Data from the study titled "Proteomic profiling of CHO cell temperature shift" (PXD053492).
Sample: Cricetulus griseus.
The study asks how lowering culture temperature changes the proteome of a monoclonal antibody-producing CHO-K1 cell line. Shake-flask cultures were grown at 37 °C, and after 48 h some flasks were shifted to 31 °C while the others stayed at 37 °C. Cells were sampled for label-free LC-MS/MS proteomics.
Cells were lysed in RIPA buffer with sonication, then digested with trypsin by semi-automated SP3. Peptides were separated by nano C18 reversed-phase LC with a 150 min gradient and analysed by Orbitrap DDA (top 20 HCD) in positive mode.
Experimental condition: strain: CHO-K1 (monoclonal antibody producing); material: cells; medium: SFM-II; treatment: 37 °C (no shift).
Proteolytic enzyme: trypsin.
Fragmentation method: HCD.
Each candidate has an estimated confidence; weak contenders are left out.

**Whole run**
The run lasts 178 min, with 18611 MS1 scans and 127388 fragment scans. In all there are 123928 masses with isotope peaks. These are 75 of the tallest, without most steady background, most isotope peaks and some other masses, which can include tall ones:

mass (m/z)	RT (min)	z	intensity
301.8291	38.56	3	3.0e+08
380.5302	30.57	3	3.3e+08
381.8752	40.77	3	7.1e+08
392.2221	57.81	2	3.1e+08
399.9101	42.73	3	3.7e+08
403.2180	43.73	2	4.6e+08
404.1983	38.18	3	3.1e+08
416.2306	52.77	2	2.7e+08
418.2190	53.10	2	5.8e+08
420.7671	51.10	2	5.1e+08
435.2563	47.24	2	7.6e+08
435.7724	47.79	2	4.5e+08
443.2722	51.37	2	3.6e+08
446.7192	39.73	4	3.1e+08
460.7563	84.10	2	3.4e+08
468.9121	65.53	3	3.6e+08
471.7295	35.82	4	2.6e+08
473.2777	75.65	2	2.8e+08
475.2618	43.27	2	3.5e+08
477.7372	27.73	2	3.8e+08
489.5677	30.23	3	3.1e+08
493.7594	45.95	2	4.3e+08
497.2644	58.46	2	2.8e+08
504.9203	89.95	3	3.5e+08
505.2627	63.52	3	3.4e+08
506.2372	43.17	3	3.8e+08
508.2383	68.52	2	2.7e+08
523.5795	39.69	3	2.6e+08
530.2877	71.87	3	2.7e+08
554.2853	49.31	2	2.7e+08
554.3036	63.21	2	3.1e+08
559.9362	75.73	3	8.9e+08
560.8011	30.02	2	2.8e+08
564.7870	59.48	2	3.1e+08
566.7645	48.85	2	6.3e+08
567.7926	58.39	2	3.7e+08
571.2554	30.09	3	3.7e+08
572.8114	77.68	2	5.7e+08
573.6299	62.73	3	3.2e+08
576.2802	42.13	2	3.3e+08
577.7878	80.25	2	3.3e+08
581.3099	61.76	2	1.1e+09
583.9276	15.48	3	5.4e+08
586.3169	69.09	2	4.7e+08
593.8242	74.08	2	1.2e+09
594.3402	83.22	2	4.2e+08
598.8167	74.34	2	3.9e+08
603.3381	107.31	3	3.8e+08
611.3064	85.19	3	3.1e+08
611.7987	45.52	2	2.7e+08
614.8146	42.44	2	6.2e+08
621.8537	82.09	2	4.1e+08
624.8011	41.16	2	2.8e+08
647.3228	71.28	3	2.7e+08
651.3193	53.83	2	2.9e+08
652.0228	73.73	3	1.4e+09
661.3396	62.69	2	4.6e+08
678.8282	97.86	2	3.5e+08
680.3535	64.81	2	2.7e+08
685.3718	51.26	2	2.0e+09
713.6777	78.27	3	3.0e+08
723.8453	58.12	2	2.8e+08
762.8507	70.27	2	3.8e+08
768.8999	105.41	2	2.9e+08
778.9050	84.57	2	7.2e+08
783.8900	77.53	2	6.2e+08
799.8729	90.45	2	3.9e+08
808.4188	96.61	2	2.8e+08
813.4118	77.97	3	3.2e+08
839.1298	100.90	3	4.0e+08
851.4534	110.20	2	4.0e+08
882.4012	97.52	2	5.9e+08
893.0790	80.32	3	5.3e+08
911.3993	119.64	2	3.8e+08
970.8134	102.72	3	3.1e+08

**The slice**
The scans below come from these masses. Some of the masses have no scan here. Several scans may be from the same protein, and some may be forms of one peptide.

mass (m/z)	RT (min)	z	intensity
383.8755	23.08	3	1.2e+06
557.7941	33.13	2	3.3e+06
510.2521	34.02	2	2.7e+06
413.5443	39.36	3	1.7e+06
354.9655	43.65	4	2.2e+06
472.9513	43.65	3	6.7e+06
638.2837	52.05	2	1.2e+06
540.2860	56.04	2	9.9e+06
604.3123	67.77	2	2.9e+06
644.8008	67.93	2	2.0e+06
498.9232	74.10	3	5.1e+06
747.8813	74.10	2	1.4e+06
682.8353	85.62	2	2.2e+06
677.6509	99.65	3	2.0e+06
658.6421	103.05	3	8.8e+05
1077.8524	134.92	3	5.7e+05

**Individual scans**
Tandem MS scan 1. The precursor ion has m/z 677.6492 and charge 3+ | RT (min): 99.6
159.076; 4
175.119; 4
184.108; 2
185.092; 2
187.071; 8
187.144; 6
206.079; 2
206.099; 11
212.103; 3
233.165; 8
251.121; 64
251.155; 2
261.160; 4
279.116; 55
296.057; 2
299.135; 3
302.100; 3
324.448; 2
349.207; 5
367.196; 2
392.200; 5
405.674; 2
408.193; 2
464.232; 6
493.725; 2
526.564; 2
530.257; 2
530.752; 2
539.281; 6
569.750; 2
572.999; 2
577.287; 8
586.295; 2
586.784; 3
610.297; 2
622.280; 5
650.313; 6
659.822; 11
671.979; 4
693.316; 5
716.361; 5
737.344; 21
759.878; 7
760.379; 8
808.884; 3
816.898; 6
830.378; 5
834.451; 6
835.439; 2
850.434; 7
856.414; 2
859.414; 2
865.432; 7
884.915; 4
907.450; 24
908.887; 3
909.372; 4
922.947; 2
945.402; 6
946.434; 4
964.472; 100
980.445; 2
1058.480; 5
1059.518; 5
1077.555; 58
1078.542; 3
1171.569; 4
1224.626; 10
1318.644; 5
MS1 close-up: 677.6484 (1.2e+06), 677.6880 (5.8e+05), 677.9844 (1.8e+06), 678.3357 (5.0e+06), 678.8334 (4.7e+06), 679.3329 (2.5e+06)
Match: ADDPNSIFLIDHAWTC[Carbamidomethyl]R (99%)
Protein: Tubulin tyrosine ligase-like family, member 12 (Ttll12, G3HXU0)
Ion assignments: 159.076 = a2; 175.119 = y1; 187.071 = b2; 302.100 = b3; 577.287 = y9-H2O(2+); 586.295 = y9(2+); 622.280 = y4; 659.822 = y10(2+); 671.979 = precursor-NH3(3+); 693.316 = y5; 716.361 = y11(2+); 759.878 = y12(2+); 760.379 = y12(2+) iso1; 816.898 = y13(2+); 830.378 = y6; 856.414 = y14-H2O(2+); 865.432 = y14(2+); 922.947 = y15(2+); 945.402 = y7; 980.445 = y16(2+); 1058.480 = y8; 1171.569 = y9; 1318.644 = y10
Probable second peptide in the scan: MFIGGLSWDTTK, 2+, precursor 678.33. Ions: 279.116 = b2; 349.207 = y3; 392.200 = b3; 650.313 = y5; 737.344 = y6; 850.434 = y7; 907.450 = y8; 964.472 = y9; 1077.555 = y10; 1224.626 = y11

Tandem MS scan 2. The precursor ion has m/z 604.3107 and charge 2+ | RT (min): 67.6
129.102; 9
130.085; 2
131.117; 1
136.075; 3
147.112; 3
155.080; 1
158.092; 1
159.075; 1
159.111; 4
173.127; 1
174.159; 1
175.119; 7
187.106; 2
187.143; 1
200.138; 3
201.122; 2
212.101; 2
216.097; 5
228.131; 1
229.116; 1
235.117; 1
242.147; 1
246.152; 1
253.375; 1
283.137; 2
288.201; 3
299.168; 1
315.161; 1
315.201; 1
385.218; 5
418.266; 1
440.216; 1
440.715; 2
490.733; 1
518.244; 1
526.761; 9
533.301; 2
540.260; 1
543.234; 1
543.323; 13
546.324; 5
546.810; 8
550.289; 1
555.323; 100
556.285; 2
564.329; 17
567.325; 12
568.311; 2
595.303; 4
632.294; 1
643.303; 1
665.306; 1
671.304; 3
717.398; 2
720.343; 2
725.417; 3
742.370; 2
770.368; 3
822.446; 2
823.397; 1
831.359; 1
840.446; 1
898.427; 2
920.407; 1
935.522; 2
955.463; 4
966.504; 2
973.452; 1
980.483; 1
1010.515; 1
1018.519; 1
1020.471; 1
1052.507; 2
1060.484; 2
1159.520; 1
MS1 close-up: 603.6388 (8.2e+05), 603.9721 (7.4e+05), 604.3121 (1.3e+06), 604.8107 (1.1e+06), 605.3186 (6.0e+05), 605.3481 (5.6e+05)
Match: no confident match

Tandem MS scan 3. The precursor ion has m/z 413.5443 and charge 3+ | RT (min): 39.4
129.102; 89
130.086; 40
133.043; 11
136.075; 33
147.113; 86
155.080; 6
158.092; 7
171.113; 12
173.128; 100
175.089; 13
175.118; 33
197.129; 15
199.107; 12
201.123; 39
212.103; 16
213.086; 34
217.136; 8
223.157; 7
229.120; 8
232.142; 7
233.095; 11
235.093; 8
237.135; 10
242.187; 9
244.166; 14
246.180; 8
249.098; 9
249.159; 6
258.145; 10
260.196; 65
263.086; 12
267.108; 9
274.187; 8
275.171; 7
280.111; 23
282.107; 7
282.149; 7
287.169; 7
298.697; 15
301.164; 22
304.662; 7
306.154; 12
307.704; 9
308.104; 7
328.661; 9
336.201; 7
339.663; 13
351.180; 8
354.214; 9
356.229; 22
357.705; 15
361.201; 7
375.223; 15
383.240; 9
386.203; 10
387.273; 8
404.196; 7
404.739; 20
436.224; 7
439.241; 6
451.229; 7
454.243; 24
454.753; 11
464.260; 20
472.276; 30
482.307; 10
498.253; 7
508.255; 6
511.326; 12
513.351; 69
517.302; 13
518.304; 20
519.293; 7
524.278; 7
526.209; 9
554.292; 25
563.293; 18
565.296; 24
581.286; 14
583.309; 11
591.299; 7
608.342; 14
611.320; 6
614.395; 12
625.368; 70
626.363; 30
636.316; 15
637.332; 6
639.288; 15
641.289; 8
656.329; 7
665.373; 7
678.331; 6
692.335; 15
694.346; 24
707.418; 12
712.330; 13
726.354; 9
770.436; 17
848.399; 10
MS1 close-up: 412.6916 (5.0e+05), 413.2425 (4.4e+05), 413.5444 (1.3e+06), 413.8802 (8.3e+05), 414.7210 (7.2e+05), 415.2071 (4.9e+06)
Match: MAEHGLQPDIK (99%)
Protein: Pentatricopeptide repeat-containing protein 1 (Ptcd1, G3I386)
Ion assignments: 129.102 = y1-H2O; 130.086 = y1-NH3; 147.113 = y1; 175.089 = a2; 242.187 = y2-H2O; 260.196 = y2; 375.223 = y3; 472.276 = y4; 526.209 = b5; 554.292 = y10(2+); 583.309 = y5-NH3; 639.288 = b6; 770.436 = y7

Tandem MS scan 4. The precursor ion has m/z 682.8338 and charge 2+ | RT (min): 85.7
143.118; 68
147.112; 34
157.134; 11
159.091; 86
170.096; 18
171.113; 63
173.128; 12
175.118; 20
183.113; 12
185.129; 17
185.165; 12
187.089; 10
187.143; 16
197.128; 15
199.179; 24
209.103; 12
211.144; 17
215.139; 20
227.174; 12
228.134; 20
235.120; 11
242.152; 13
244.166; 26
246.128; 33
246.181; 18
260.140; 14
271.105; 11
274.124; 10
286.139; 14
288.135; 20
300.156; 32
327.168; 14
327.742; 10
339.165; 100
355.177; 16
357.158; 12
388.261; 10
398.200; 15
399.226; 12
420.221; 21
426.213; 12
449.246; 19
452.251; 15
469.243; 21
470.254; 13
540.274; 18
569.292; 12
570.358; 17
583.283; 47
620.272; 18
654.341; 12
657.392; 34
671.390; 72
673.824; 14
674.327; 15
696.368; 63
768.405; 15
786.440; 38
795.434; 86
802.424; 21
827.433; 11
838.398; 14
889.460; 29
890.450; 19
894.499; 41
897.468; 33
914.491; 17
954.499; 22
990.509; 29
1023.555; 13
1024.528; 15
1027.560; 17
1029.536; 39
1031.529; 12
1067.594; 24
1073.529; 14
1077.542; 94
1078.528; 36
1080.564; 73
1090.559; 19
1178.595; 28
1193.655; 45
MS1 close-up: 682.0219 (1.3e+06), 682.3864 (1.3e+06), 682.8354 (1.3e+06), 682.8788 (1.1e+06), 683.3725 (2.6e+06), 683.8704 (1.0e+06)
Match: WTSTSMPWAAVK (99%)
Protein: Isoaspartyl peptidase/L-asparaginase (Asrgl1, A0A9J7JDP9)
Ion assignments: 147.112 = y1; 159.091 = imm(W); 242.152 = int(AAV); 246.181 = y2; 260.140 = a2; 288.135 = b2; 355.177 = int(PWA); 357.158 = b3-H2O; 388.261 = y4; 426.213 = int(PWAA); 671.390 = y6; 674.327 = precursor-NH3(2+); 802.424 = y7; 889.460 = y8; 990.509 = y9; 1077.542 = y10; 1178.595 = y11
Probable second peptide in the scan: AVLGEVVLYSGTR, 2+, precursor 682.39. Ions: 171.113 = b2; 175.118 = y1; 420.221 = y4; 583.283 = y5; 696.368 = y6; 795.434 = y7; 894.499 = y8; 1023.555 = y9; 1080.564 = y10; 1193.655 = y11

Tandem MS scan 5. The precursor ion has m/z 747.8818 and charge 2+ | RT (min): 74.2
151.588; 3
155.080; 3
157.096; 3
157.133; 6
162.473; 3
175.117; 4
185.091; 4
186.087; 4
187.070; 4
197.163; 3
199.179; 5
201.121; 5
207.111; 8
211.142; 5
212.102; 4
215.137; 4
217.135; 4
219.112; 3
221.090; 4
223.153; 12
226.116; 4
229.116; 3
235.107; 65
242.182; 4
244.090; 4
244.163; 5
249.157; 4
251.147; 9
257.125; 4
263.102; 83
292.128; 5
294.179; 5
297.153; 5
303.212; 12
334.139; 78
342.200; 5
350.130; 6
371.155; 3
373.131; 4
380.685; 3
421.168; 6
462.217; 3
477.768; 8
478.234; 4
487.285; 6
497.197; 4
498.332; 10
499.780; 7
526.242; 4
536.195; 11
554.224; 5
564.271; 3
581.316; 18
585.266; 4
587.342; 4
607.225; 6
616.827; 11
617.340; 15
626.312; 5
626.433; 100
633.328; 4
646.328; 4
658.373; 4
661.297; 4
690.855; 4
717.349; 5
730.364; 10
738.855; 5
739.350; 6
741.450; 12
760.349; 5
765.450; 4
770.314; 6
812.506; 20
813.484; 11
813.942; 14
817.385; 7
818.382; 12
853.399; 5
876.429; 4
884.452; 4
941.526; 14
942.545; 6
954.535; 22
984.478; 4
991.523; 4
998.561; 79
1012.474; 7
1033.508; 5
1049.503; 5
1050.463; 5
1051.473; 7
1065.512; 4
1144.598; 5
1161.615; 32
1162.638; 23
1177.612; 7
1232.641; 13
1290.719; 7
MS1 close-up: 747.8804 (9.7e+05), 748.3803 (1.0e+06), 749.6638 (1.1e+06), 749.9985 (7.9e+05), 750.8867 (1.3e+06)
Match: DFAYGEADPLIRK (99%)
Protein: Tubulin tyrosine ligase-like family, member 12 (Ttll12, G3HXU0)
Ion assignments: 187.070 = int(GE); 211.142 = int(PL); 219.112 = int(FA); 221.090 = int(YG); 235.107 = a2; 263.102 = b2; 292.128 = int(AYG); 303.212 = y2; 334.139 = b3; 350.130 = int(YGE); 373.131 = int(GEAD); 421.168 = int(AYGE); 497.197 = b4; 499.780 = y9(2+); 554.224 = b5; 581.316 = y10(2+); 616.827 = y11(2+); 626.433 = y5; 739.350 = precursor-NH3(2+); 741.450 = y6; 812.506 = y7; 941.526 = y8; 998.561 = y9; 1144.598 = y10-NH3; 1161.615 = y10; 1232.641 = y11

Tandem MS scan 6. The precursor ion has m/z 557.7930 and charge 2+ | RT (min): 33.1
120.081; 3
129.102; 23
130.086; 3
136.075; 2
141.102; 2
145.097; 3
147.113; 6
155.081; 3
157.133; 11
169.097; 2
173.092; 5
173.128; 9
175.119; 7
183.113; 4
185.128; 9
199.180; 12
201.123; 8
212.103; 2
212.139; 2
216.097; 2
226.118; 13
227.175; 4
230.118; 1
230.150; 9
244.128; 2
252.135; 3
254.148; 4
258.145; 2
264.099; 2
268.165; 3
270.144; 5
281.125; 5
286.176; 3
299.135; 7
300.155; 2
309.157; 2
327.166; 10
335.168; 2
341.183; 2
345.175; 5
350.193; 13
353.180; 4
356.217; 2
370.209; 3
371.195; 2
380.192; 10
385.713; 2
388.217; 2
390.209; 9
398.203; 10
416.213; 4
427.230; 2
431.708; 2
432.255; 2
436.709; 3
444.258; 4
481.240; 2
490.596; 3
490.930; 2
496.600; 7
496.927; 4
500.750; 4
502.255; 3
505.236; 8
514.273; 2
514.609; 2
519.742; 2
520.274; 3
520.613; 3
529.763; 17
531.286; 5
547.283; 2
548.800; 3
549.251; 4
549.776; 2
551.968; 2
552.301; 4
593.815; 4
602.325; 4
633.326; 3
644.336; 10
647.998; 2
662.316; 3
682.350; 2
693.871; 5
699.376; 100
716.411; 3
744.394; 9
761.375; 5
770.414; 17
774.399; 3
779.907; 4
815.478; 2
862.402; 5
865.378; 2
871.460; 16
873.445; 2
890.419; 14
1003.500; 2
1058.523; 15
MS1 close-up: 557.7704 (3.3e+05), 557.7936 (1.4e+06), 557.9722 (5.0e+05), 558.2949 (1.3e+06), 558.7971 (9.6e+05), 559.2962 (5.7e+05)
Match: GSVTAPASPTAR (99%)
Protein: Isoaspartyl peptidase/L-asparaginase (Asrgl1, A0A9J7JDP9)
Ion assignments: 175.119 = y1; 226.118 = b3-H2O; 244.128 = b3; 252.135 = int(TAP-H2O); 270.144 = int(TAP); 327.166 = b4-H2O; 341.183 = y7-H2O(2+); 345.175 = b4; 350.193 = y7(2+); 353.180 = int(PASP); 385.713 = y8(2+); 388.217 = a5; 398.203 = b5-H2O; 416.213 = b5; 427.230 = y4-NH3; 444.258 = y4; 520.274 = y11-H2O(2+); 531.286 = y5; 602.325 = y6; 682.350 = y7-NH3; 699.376 = y7; 770.414 = y8; 871.460 = y9

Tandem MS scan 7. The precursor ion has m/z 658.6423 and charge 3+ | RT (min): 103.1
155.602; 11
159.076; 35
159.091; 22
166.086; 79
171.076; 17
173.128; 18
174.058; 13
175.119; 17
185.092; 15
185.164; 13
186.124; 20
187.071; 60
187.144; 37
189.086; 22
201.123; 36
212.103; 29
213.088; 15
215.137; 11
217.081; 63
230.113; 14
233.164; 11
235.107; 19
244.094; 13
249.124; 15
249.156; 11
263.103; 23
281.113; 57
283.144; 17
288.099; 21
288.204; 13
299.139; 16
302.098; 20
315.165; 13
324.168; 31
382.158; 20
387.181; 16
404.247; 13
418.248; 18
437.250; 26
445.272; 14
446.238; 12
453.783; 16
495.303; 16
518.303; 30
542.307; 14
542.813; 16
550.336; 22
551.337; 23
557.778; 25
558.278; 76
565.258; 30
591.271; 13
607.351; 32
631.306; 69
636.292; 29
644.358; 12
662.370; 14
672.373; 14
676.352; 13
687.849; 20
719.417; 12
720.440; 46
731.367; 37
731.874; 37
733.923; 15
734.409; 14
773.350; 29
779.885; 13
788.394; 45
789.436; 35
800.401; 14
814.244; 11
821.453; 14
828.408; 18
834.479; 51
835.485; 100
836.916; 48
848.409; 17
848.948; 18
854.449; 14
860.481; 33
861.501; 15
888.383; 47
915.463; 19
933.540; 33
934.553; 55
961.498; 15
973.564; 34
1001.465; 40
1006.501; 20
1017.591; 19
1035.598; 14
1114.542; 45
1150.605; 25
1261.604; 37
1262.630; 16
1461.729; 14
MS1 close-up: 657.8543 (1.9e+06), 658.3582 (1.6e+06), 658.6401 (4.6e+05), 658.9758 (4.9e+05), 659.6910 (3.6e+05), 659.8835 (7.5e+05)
Against scan 1, this peptide measures about 57.02 Da lighter. Recurring here: that scan's b2, b3 and y1. Shifted by that mass: scan 1's y4 to 565.258, y5 to 636.292, y6 to 773.350, y7 to 888.383, y8 to 1001.465.
Match: ADDPNSIFLIDHAWTCR (99%)
Protein: Tubulin tyrosine ligase-like family, member 12 (Ttll12, G3HXU0)
Ion assignments: 159.076 = a2; 159.091 = imm(W); 175.119 = y1; 187.071 = b2; 302.098 = b3; 315.165 = int(NSI); 387.181 = y6(2+); 557.778 = y9(2+); 558.278 = y14(3+); 565.258 = y4; 631.306 = y10(2+); 636.292 = y5; 672.373 = int(PNSIFL); 687.849 = y11(2+); 731.367 = y12(2+); 731.874 = y12(2+) iso1; 773.350 = y6; 779.885 = y13-NH3(2+); 788.394 = y13(2+); 828.408 = y14-NH3(2+); 836.916 = y14(2+); 888.383 = y7; 1001.465 = y8; 1114.542 = y9; 1261.604 = y10; 1461.729 = y12

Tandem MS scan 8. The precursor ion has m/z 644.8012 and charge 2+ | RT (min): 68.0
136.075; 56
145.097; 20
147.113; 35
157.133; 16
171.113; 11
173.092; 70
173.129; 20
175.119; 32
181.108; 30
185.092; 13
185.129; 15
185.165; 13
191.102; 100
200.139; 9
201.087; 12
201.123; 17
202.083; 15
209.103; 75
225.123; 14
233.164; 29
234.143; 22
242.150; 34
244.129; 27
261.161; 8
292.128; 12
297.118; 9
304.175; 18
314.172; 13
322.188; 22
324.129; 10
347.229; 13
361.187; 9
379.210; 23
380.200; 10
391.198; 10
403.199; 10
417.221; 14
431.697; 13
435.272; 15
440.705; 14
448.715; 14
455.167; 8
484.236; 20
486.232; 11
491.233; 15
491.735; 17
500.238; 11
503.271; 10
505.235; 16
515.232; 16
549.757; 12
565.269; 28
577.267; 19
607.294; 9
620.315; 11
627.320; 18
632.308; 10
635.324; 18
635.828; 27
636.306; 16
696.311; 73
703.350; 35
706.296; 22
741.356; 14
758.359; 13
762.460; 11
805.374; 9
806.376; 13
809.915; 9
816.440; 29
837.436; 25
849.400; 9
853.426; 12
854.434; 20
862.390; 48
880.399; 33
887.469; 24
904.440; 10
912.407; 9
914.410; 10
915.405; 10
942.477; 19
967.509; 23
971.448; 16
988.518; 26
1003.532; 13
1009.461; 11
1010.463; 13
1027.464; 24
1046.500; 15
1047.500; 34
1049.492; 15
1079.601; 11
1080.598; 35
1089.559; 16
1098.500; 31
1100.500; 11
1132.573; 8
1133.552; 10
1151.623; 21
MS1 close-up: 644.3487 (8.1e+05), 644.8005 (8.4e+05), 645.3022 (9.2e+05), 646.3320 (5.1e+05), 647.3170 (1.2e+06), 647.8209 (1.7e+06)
Match: IQHADMPSFATA (99%)
Protein: Tubulin tyrosine ligase-like family, member 12 (Ttll12, G3HXU0)
Ion assignments: 173.092 = y2-H2O; 191.102 = y2; 225.123 = b2-NH3; 242.150 = b2; 244.129 = y3-H2O; 324.129 = int(HAD); 379.210 = b3; 391.198 = y4-H2O; 403.199 = int(PSFA); 431.697 = b8-H2O(2+); 440.705 = b8(2+); 455.167 = int(HADM); 505.235 = b9-H2O(2+); 515.232 = y10-H2O(2+); 549.757 = b10(2+); 565.269 = b5; 696.311 = b6; 862.390 = b8-H2O; 880.399 = b8; 1009.461 = b9-H2O; 1010.463 = b9-H2O iso1; 1027.464 = b9; 1098.500 = b10

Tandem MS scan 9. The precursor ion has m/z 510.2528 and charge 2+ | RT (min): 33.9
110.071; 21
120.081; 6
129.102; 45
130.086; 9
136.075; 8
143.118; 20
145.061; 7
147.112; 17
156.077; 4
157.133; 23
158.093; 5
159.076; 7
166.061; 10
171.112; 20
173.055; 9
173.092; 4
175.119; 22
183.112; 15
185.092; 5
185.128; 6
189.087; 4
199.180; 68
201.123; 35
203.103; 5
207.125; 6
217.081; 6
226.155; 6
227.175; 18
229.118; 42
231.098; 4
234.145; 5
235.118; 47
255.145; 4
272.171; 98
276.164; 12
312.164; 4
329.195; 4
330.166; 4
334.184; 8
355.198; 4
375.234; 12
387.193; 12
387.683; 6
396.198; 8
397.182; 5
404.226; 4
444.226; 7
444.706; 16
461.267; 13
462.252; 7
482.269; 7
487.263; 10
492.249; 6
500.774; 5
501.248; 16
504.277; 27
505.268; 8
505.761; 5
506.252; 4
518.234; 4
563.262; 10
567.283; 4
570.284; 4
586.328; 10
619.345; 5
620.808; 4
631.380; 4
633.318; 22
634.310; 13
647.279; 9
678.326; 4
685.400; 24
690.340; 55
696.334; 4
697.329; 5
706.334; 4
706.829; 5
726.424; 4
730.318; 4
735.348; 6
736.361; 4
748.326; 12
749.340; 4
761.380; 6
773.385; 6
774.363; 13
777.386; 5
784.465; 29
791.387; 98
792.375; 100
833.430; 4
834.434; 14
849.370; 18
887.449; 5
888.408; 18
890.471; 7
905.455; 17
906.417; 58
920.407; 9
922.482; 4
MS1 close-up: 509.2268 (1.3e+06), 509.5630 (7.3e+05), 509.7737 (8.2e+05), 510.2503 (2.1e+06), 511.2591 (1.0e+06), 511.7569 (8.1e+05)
Match: LDTGEEVTR (99%)
Protein: Tubulin tyrosine ligase-like family, member 12 (Ttll12, G3HXU0)
Ion assignments: 158.093 = y1-NH3; 175.119 = y1; 201.123 = a2; 229.118 = b2; 276.164 = y2; 330.166 = b3; 375.234 = y3; 387.683 = y7-NH3(2+); 396.198 = y7(2+); 444.706 = y8-H2O(2+); 501.248 = precursor-H2O(2+); 504.277 = y4; 633.318 = y5; 690.340 = y6; 774.363 = y7-NH3; 791.387 = y7; 888.408 = y8-H2O; 906.417 = y8

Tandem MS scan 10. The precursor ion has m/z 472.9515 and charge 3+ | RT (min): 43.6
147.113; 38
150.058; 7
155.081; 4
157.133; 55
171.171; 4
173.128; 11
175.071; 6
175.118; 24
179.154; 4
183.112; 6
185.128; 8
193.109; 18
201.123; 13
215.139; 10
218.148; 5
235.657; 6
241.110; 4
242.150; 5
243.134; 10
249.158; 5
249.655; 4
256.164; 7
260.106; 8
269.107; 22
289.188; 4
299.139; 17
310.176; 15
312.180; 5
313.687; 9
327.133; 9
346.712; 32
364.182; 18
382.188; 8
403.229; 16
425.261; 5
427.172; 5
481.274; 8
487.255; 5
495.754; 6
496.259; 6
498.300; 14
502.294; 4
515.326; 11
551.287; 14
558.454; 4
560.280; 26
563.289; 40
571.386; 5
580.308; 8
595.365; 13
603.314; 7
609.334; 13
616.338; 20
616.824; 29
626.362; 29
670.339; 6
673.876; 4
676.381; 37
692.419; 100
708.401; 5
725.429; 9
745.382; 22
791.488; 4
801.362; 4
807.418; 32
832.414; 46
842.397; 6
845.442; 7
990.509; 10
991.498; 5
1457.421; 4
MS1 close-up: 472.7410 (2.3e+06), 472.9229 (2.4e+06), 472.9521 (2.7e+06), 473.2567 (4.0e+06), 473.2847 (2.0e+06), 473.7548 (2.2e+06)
Match: KQLQQVPGLLHR (99%)
Protein: Tubulin tyrosine ligase-like family, member 12 (Ttll12, G3HXU0)
Ion assignments: 175.118 = y1; 249.655 = b4(2+); 312.180 = y2; 313.687 = b5(2+); 346.712 = y6(2+); 403.229 = b7-NH3(2+); 425.261 = y3; 481.274 = b4-NH3; 498.300 = b4; 595.365 = y5; 609.334 = b5-NH3; 626.362 = b5; 692.419 = y6; 708.401 = b6-NH3; 725.429 = b6; 791.488 = y7
Probable second peptide in the scan: LSENVIDR, 2+, precursor 473.25. Ions: 201.123 = b2; 502.294 = y4; 616.338 = y5; 745.382 = y6; 832.414 = y7

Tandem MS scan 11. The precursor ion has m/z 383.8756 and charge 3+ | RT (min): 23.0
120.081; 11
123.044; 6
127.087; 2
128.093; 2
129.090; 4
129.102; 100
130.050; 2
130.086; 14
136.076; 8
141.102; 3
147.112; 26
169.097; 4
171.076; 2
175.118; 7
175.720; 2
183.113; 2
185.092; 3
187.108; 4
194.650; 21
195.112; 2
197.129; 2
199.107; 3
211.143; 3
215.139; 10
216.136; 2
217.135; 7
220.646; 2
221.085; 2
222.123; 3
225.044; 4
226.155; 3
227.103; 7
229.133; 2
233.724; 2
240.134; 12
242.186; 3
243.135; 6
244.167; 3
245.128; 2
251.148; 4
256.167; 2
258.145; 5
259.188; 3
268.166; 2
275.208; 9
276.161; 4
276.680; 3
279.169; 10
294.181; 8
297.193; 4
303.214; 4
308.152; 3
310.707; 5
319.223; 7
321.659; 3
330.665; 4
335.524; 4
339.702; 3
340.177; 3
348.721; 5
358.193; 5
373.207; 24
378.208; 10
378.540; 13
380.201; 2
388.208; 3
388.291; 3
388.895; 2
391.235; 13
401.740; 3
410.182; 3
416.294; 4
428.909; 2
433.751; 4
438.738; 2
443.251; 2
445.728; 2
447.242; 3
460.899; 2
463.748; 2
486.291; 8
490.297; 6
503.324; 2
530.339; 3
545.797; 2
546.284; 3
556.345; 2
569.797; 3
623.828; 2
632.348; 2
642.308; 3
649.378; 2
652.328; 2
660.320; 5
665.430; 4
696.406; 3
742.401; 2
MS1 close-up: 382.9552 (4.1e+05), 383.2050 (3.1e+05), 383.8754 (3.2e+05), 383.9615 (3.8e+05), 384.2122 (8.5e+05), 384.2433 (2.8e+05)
Match: LHHGTNVPFK (99%)
Protein: Ragulator complex protein LAMTOR4 (Lamtor4, A0A9J7JR54)
Ion assignments: 120.081 = imm(F); 129.102 = y1-H2O; 130.086 = y1-NH3; 147.112 = y1; 251.148 = b2; 294.181 = y2; 321.659 = b6-H2O(2+); 330.665 = b6(2+); 378.208 = precursor-NH3(3+); 378.540 = precursor-NH3(3+) iso1; 380.201 = b7(2+); 388.208 = b3; 391.235 = y3; 490.297 = y4; 546.284 = b5; 642.308 = b6-H2O; 660.320 = b6

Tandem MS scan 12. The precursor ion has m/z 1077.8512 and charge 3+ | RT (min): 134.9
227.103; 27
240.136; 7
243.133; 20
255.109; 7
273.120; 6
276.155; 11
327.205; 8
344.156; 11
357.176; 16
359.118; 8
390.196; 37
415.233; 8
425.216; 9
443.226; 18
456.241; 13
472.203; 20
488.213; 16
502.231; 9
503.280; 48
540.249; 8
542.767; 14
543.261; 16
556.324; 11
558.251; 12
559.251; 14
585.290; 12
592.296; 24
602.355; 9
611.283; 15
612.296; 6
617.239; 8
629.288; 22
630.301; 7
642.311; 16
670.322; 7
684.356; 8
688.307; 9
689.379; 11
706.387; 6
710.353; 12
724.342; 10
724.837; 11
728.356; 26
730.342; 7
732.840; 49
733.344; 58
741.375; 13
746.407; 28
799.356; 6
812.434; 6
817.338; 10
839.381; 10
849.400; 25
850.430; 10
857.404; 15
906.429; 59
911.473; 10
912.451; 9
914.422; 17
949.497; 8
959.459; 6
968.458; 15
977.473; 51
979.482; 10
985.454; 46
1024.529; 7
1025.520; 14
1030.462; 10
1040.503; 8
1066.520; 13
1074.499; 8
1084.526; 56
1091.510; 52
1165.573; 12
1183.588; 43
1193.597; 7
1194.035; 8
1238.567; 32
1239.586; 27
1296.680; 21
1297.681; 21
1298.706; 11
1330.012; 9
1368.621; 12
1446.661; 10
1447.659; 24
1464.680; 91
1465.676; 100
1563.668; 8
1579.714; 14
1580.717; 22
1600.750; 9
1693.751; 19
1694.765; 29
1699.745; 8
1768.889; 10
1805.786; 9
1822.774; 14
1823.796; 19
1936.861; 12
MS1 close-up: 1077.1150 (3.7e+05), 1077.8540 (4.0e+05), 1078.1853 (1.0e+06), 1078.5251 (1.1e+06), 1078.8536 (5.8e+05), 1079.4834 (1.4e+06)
Match: AGGSAVDAVEGAVVILENDPEFNAGCGSVLNEK (99%)
Protein: Isoaspartyl peptidase/L-asparaginase (Asrgl1, A0A9J7JDP9)
Ion assignments: 227.103 = int(PE); 243.133 = int(LE); 255.109 = b4-H2O; 273.120 = b4; 276.155 = y2; 327.205 = int(VLN); 344.156 = b5; 357.176 = int(LEN); 359.118 = int(END); 390.196 = y3; 425.216 = y8(2+); 443.226 = b6; 456.241 = int(VLNE); 472.203 = int(LEND); 488.213 = int(PEFN); 503.280 = y4; 540.249 = b7-H2O; 558.251 = b7; 559.251 = int(PEFNA); 602.355 = y5; 611.283 = b8-H2O; 629.288 = b8; 689.379 = y6; 710.353 = b9-H2O; 724.342 = y14-NH3(2+); 724.837 = y14-NH3(2+) iso1; 728.356 = b9; 732.840 = y14(2+); 733.344 = y14(2+) iso1; 746.407 = y7; 839.381 = b10-H2O; 849.400 = y8; 857.404 = b10; 906.429 = y9; 914.422 = b11; 959.459 = y10-H2O; 968.458 = y18(2+); 977.473 = y10; 985.454 = b12; 1066.520 = b13-H2O; 1074.499 = y20(2+); 1084.526 = b13; 1091.510 = y11; 1165.573 = b14-H2O; 1183.588 = b14; 1238.567 = y12; 1296.680 = b15; 1297.681 = b15 iso1; 1446.661 = y14-H2O; 1447.659 = y14-NH3; 1464.680 = y14; 1465.676 = y14 iso1; 1579.714 = y15; 1580.717 = y15 iso1; 1693.751 = y16; 1694.765 = y16 iso1; 1805.786 = y17-NH3; 1822.774 = y17

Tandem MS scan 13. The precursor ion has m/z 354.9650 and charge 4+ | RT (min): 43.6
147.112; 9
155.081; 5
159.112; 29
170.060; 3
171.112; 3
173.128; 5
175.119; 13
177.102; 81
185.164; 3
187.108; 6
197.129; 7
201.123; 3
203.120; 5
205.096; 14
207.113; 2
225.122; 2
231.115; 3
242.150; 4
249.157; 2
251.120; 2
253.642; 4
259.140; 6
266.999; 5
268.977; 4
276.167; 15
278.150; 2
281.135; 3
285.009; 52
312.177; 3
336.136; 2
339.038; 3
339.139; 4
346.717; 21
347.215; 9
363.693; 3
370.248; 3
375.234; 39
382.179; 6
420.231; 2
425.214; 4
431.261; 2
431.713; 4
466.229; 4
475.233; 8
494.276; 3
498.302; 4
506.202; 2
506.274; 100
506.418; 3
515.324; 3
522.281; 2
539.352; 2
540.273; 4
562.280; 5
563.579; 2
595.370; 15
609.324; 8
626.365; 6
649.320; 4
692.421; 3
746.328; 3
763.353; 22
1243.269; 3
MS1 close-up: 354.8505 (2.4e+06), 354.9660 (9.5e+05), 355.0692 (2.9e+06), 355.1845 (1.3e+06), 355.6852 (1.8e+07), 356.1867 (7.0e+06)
Same neutral mass as scan 10, at another charge and at about the same time. Recurring here: that scan's b4, b5, y1, y2, y5, y6 and y6(2+).
Match: KQLQQVPGLLHR (90%)
Protein: Tubulin tyrosine ligase-like family, member 12 (Ttll12, G3HXU0)
Ion assignments: 175.119 = y1; 312.177 = y2; 346.717 = y6(2+); 370.248 = b3; 498.302 = b4; 595.370 = y5; 609.324 = b5-NH3; 626.365 = b5; 692.421 = y6

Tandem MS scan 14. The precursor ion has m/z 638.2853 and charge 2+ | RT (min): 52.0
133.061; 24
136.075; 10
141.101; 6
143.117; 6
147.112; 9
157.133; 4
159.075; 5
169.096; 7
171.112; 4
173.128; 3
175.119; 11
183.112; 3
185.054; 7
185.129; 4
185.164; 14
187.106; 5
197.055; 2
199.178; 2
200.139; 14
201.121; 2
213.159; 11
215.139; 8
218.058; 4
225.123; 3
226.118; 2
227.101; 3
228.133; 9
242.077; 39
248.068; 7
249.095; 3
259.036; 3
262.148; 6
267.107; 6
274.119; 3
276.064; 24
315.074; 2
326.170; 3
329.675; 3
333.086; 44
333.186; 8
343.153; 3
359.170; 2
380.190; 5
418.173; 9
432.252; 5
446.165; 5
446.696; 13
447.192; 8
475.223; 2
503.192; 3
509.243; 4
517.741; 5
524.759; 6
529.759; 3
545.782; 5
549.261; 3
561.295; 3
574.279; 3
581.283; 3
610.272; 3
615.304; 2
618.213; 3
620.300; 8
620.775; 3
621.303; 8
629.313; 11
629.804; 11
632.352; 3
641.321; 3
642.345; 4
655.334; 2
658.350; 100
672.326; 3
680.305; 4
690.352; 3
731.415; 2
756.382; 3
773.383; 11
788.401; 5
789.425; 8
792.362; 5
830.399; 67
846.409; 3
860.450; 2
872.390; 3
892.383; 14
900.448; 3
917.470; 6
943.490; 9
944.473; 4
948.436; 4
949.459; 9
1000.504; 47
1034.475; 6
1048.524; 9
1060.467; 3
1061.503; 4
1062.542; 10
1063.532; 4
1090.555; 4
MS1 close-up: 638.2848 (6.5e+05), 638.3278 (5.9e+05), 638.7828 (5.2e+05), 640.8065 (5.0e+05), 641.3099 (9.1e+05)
Match: DC[Carbamidomethyl]GLGDPEVASR (99%)
Protein: Pentatricopeptide repeat-containing protein 1 (Ptcd1, G3I386)
Ion assignments: 143.117 = int(GL-CO); 159.075 = int(AS); 171.112 = int(GL); 175.119 = y1; 218.058 = int(C[Carbamidomethyl]G); 227.101 = int(PE); 228.133 = int(GLG); 248.068 = a2; 262.148 = y2; 276.064 = b2; 315.074 = b3-H2O; 326.170 = int(PEV); 329.675 = y6(2+); 333.086 = b3; 333.186 = y3; 418.173 = a4; 432.252 = y4; 446.165 = b4; 503.192 = b5; 561.295 = y5; 618.213 = b6; 641.321 = y6-NH3; 658.350 = y6; 773.383 = y7; 830.399 = y8; 943.490 = y9; 1000.504 = y10

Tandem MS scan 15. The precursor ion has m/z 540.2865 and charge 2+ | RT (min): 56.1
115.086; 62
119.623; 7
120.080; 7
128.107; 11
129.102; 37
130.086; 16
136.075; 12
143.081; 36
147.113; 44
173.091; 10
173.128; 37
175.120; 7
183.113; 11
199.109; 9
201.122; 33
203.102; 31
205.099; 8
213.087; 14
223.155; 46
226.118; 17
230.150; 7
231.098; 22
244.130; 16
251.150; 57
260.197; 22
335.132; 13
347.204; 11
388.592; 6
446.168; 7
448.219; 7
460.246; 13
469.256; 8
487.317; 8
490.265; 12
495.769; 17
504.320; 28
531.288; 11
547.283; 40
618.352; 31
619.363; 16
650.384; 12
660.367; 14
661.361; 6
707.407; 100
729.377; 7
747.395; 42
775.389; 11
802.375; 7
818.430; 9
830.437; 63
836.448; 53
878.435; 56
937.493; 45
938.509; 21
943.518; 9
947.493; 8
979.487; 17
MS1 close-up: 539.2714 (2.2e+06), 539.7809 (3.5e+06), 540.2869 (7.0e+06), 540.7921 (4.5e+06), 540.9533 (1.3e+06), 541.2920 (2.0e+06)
Match: AATEGYNILK (99%)
Protein: Isoaspartyl peptidase/L-asparaginase (Asrgl1, A0A9J7JDP9)
Ion assignments: 115.086 = a2; 129.102 = y1-H2O; 130.086 = y1-NH3; 136.075 = imm(Y); 143.081 = b2; 147.113 = y1; 226.118 = b3-H2O; 244.130 = b3; 260.197 = y2; 335.132 = int(GYN); 448.219 = int(GYNI); 460.246 = y8-H2O(2+); 469.256 = y8(2+); 487.317 = y4; 495.769 = y9-H2O(2+); 531.288 = precursor-H2O(2+); 650.384 = y5; 707.407 = y6; 802.375 = b8-H2O; 818.430 = y7-H2O; 836.448 = y7; 937.493 = y8

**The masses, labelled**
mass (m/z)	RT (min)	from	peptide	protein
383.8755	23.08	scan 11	LHHGTNVPFK	Lamtor4
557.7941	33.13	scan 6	GSVTAPASPTAR	Asrgl1
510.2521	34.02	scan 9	LDTGEEVTR	Ttll12
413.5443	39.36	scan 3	MAEHGLQPDIK	Ptcd1
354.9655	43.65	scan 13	KQLQQVPGLLHR	Ttll12
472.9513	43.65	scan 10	KQLQQVPGLLHR	Ttll12
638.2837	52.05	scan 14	DC[Carbamidomethyl]GLGDPEVASR	Ptcd1
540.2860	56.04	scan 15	AATEGYNILK	Asrgl1
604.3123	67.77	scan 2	no label	-
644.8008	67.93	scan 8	IQHADMPSFATA	Ttll12
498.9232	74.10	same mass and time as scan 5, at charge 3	DFAYGEADPLIRK	Ttll12
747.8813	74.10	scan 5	DFAYGEADPLIRK	Ttll12
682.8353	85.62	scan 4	WTSTSMPWAAVK	Asrgl1
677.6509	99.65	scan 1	ADDPNSIFLIDHAWTC[Carbamidomethyl]R	Ttll12
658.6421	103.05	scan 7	ADDPNSIFLIDHAWTCR	Ttll12
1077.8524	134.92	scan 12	AGGSAVDAVEGAVVILENDPEFNAGCGSVLNEK	Asrgl1

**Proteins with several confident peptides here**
- Scans 1, 5, 7, 8, 9, 10 and 13: 5 peptides of Tubulin tyrosine ligase-like family, member 12 (Ttll12, G3HXU0). These scans cover residues 122-138, 144-155, 212-223 and 243-264 of its 655 residues.
- Scans 3 and 14: 2 peptides of Pentatricopeptide repeat-containing protein 1 (Ptcd1, G3I386). These scans cover residues 335-346 and 482-492 of its 704 residues.
- Scans 4, 6, 12 and 15: 4 peptides of Isoaspartyl peptidase/L-asparaginase (Asrgl1, A0A9J7JDP9). These scans cover residues 15-26, 60-102 and 308-319 of its 389 residues.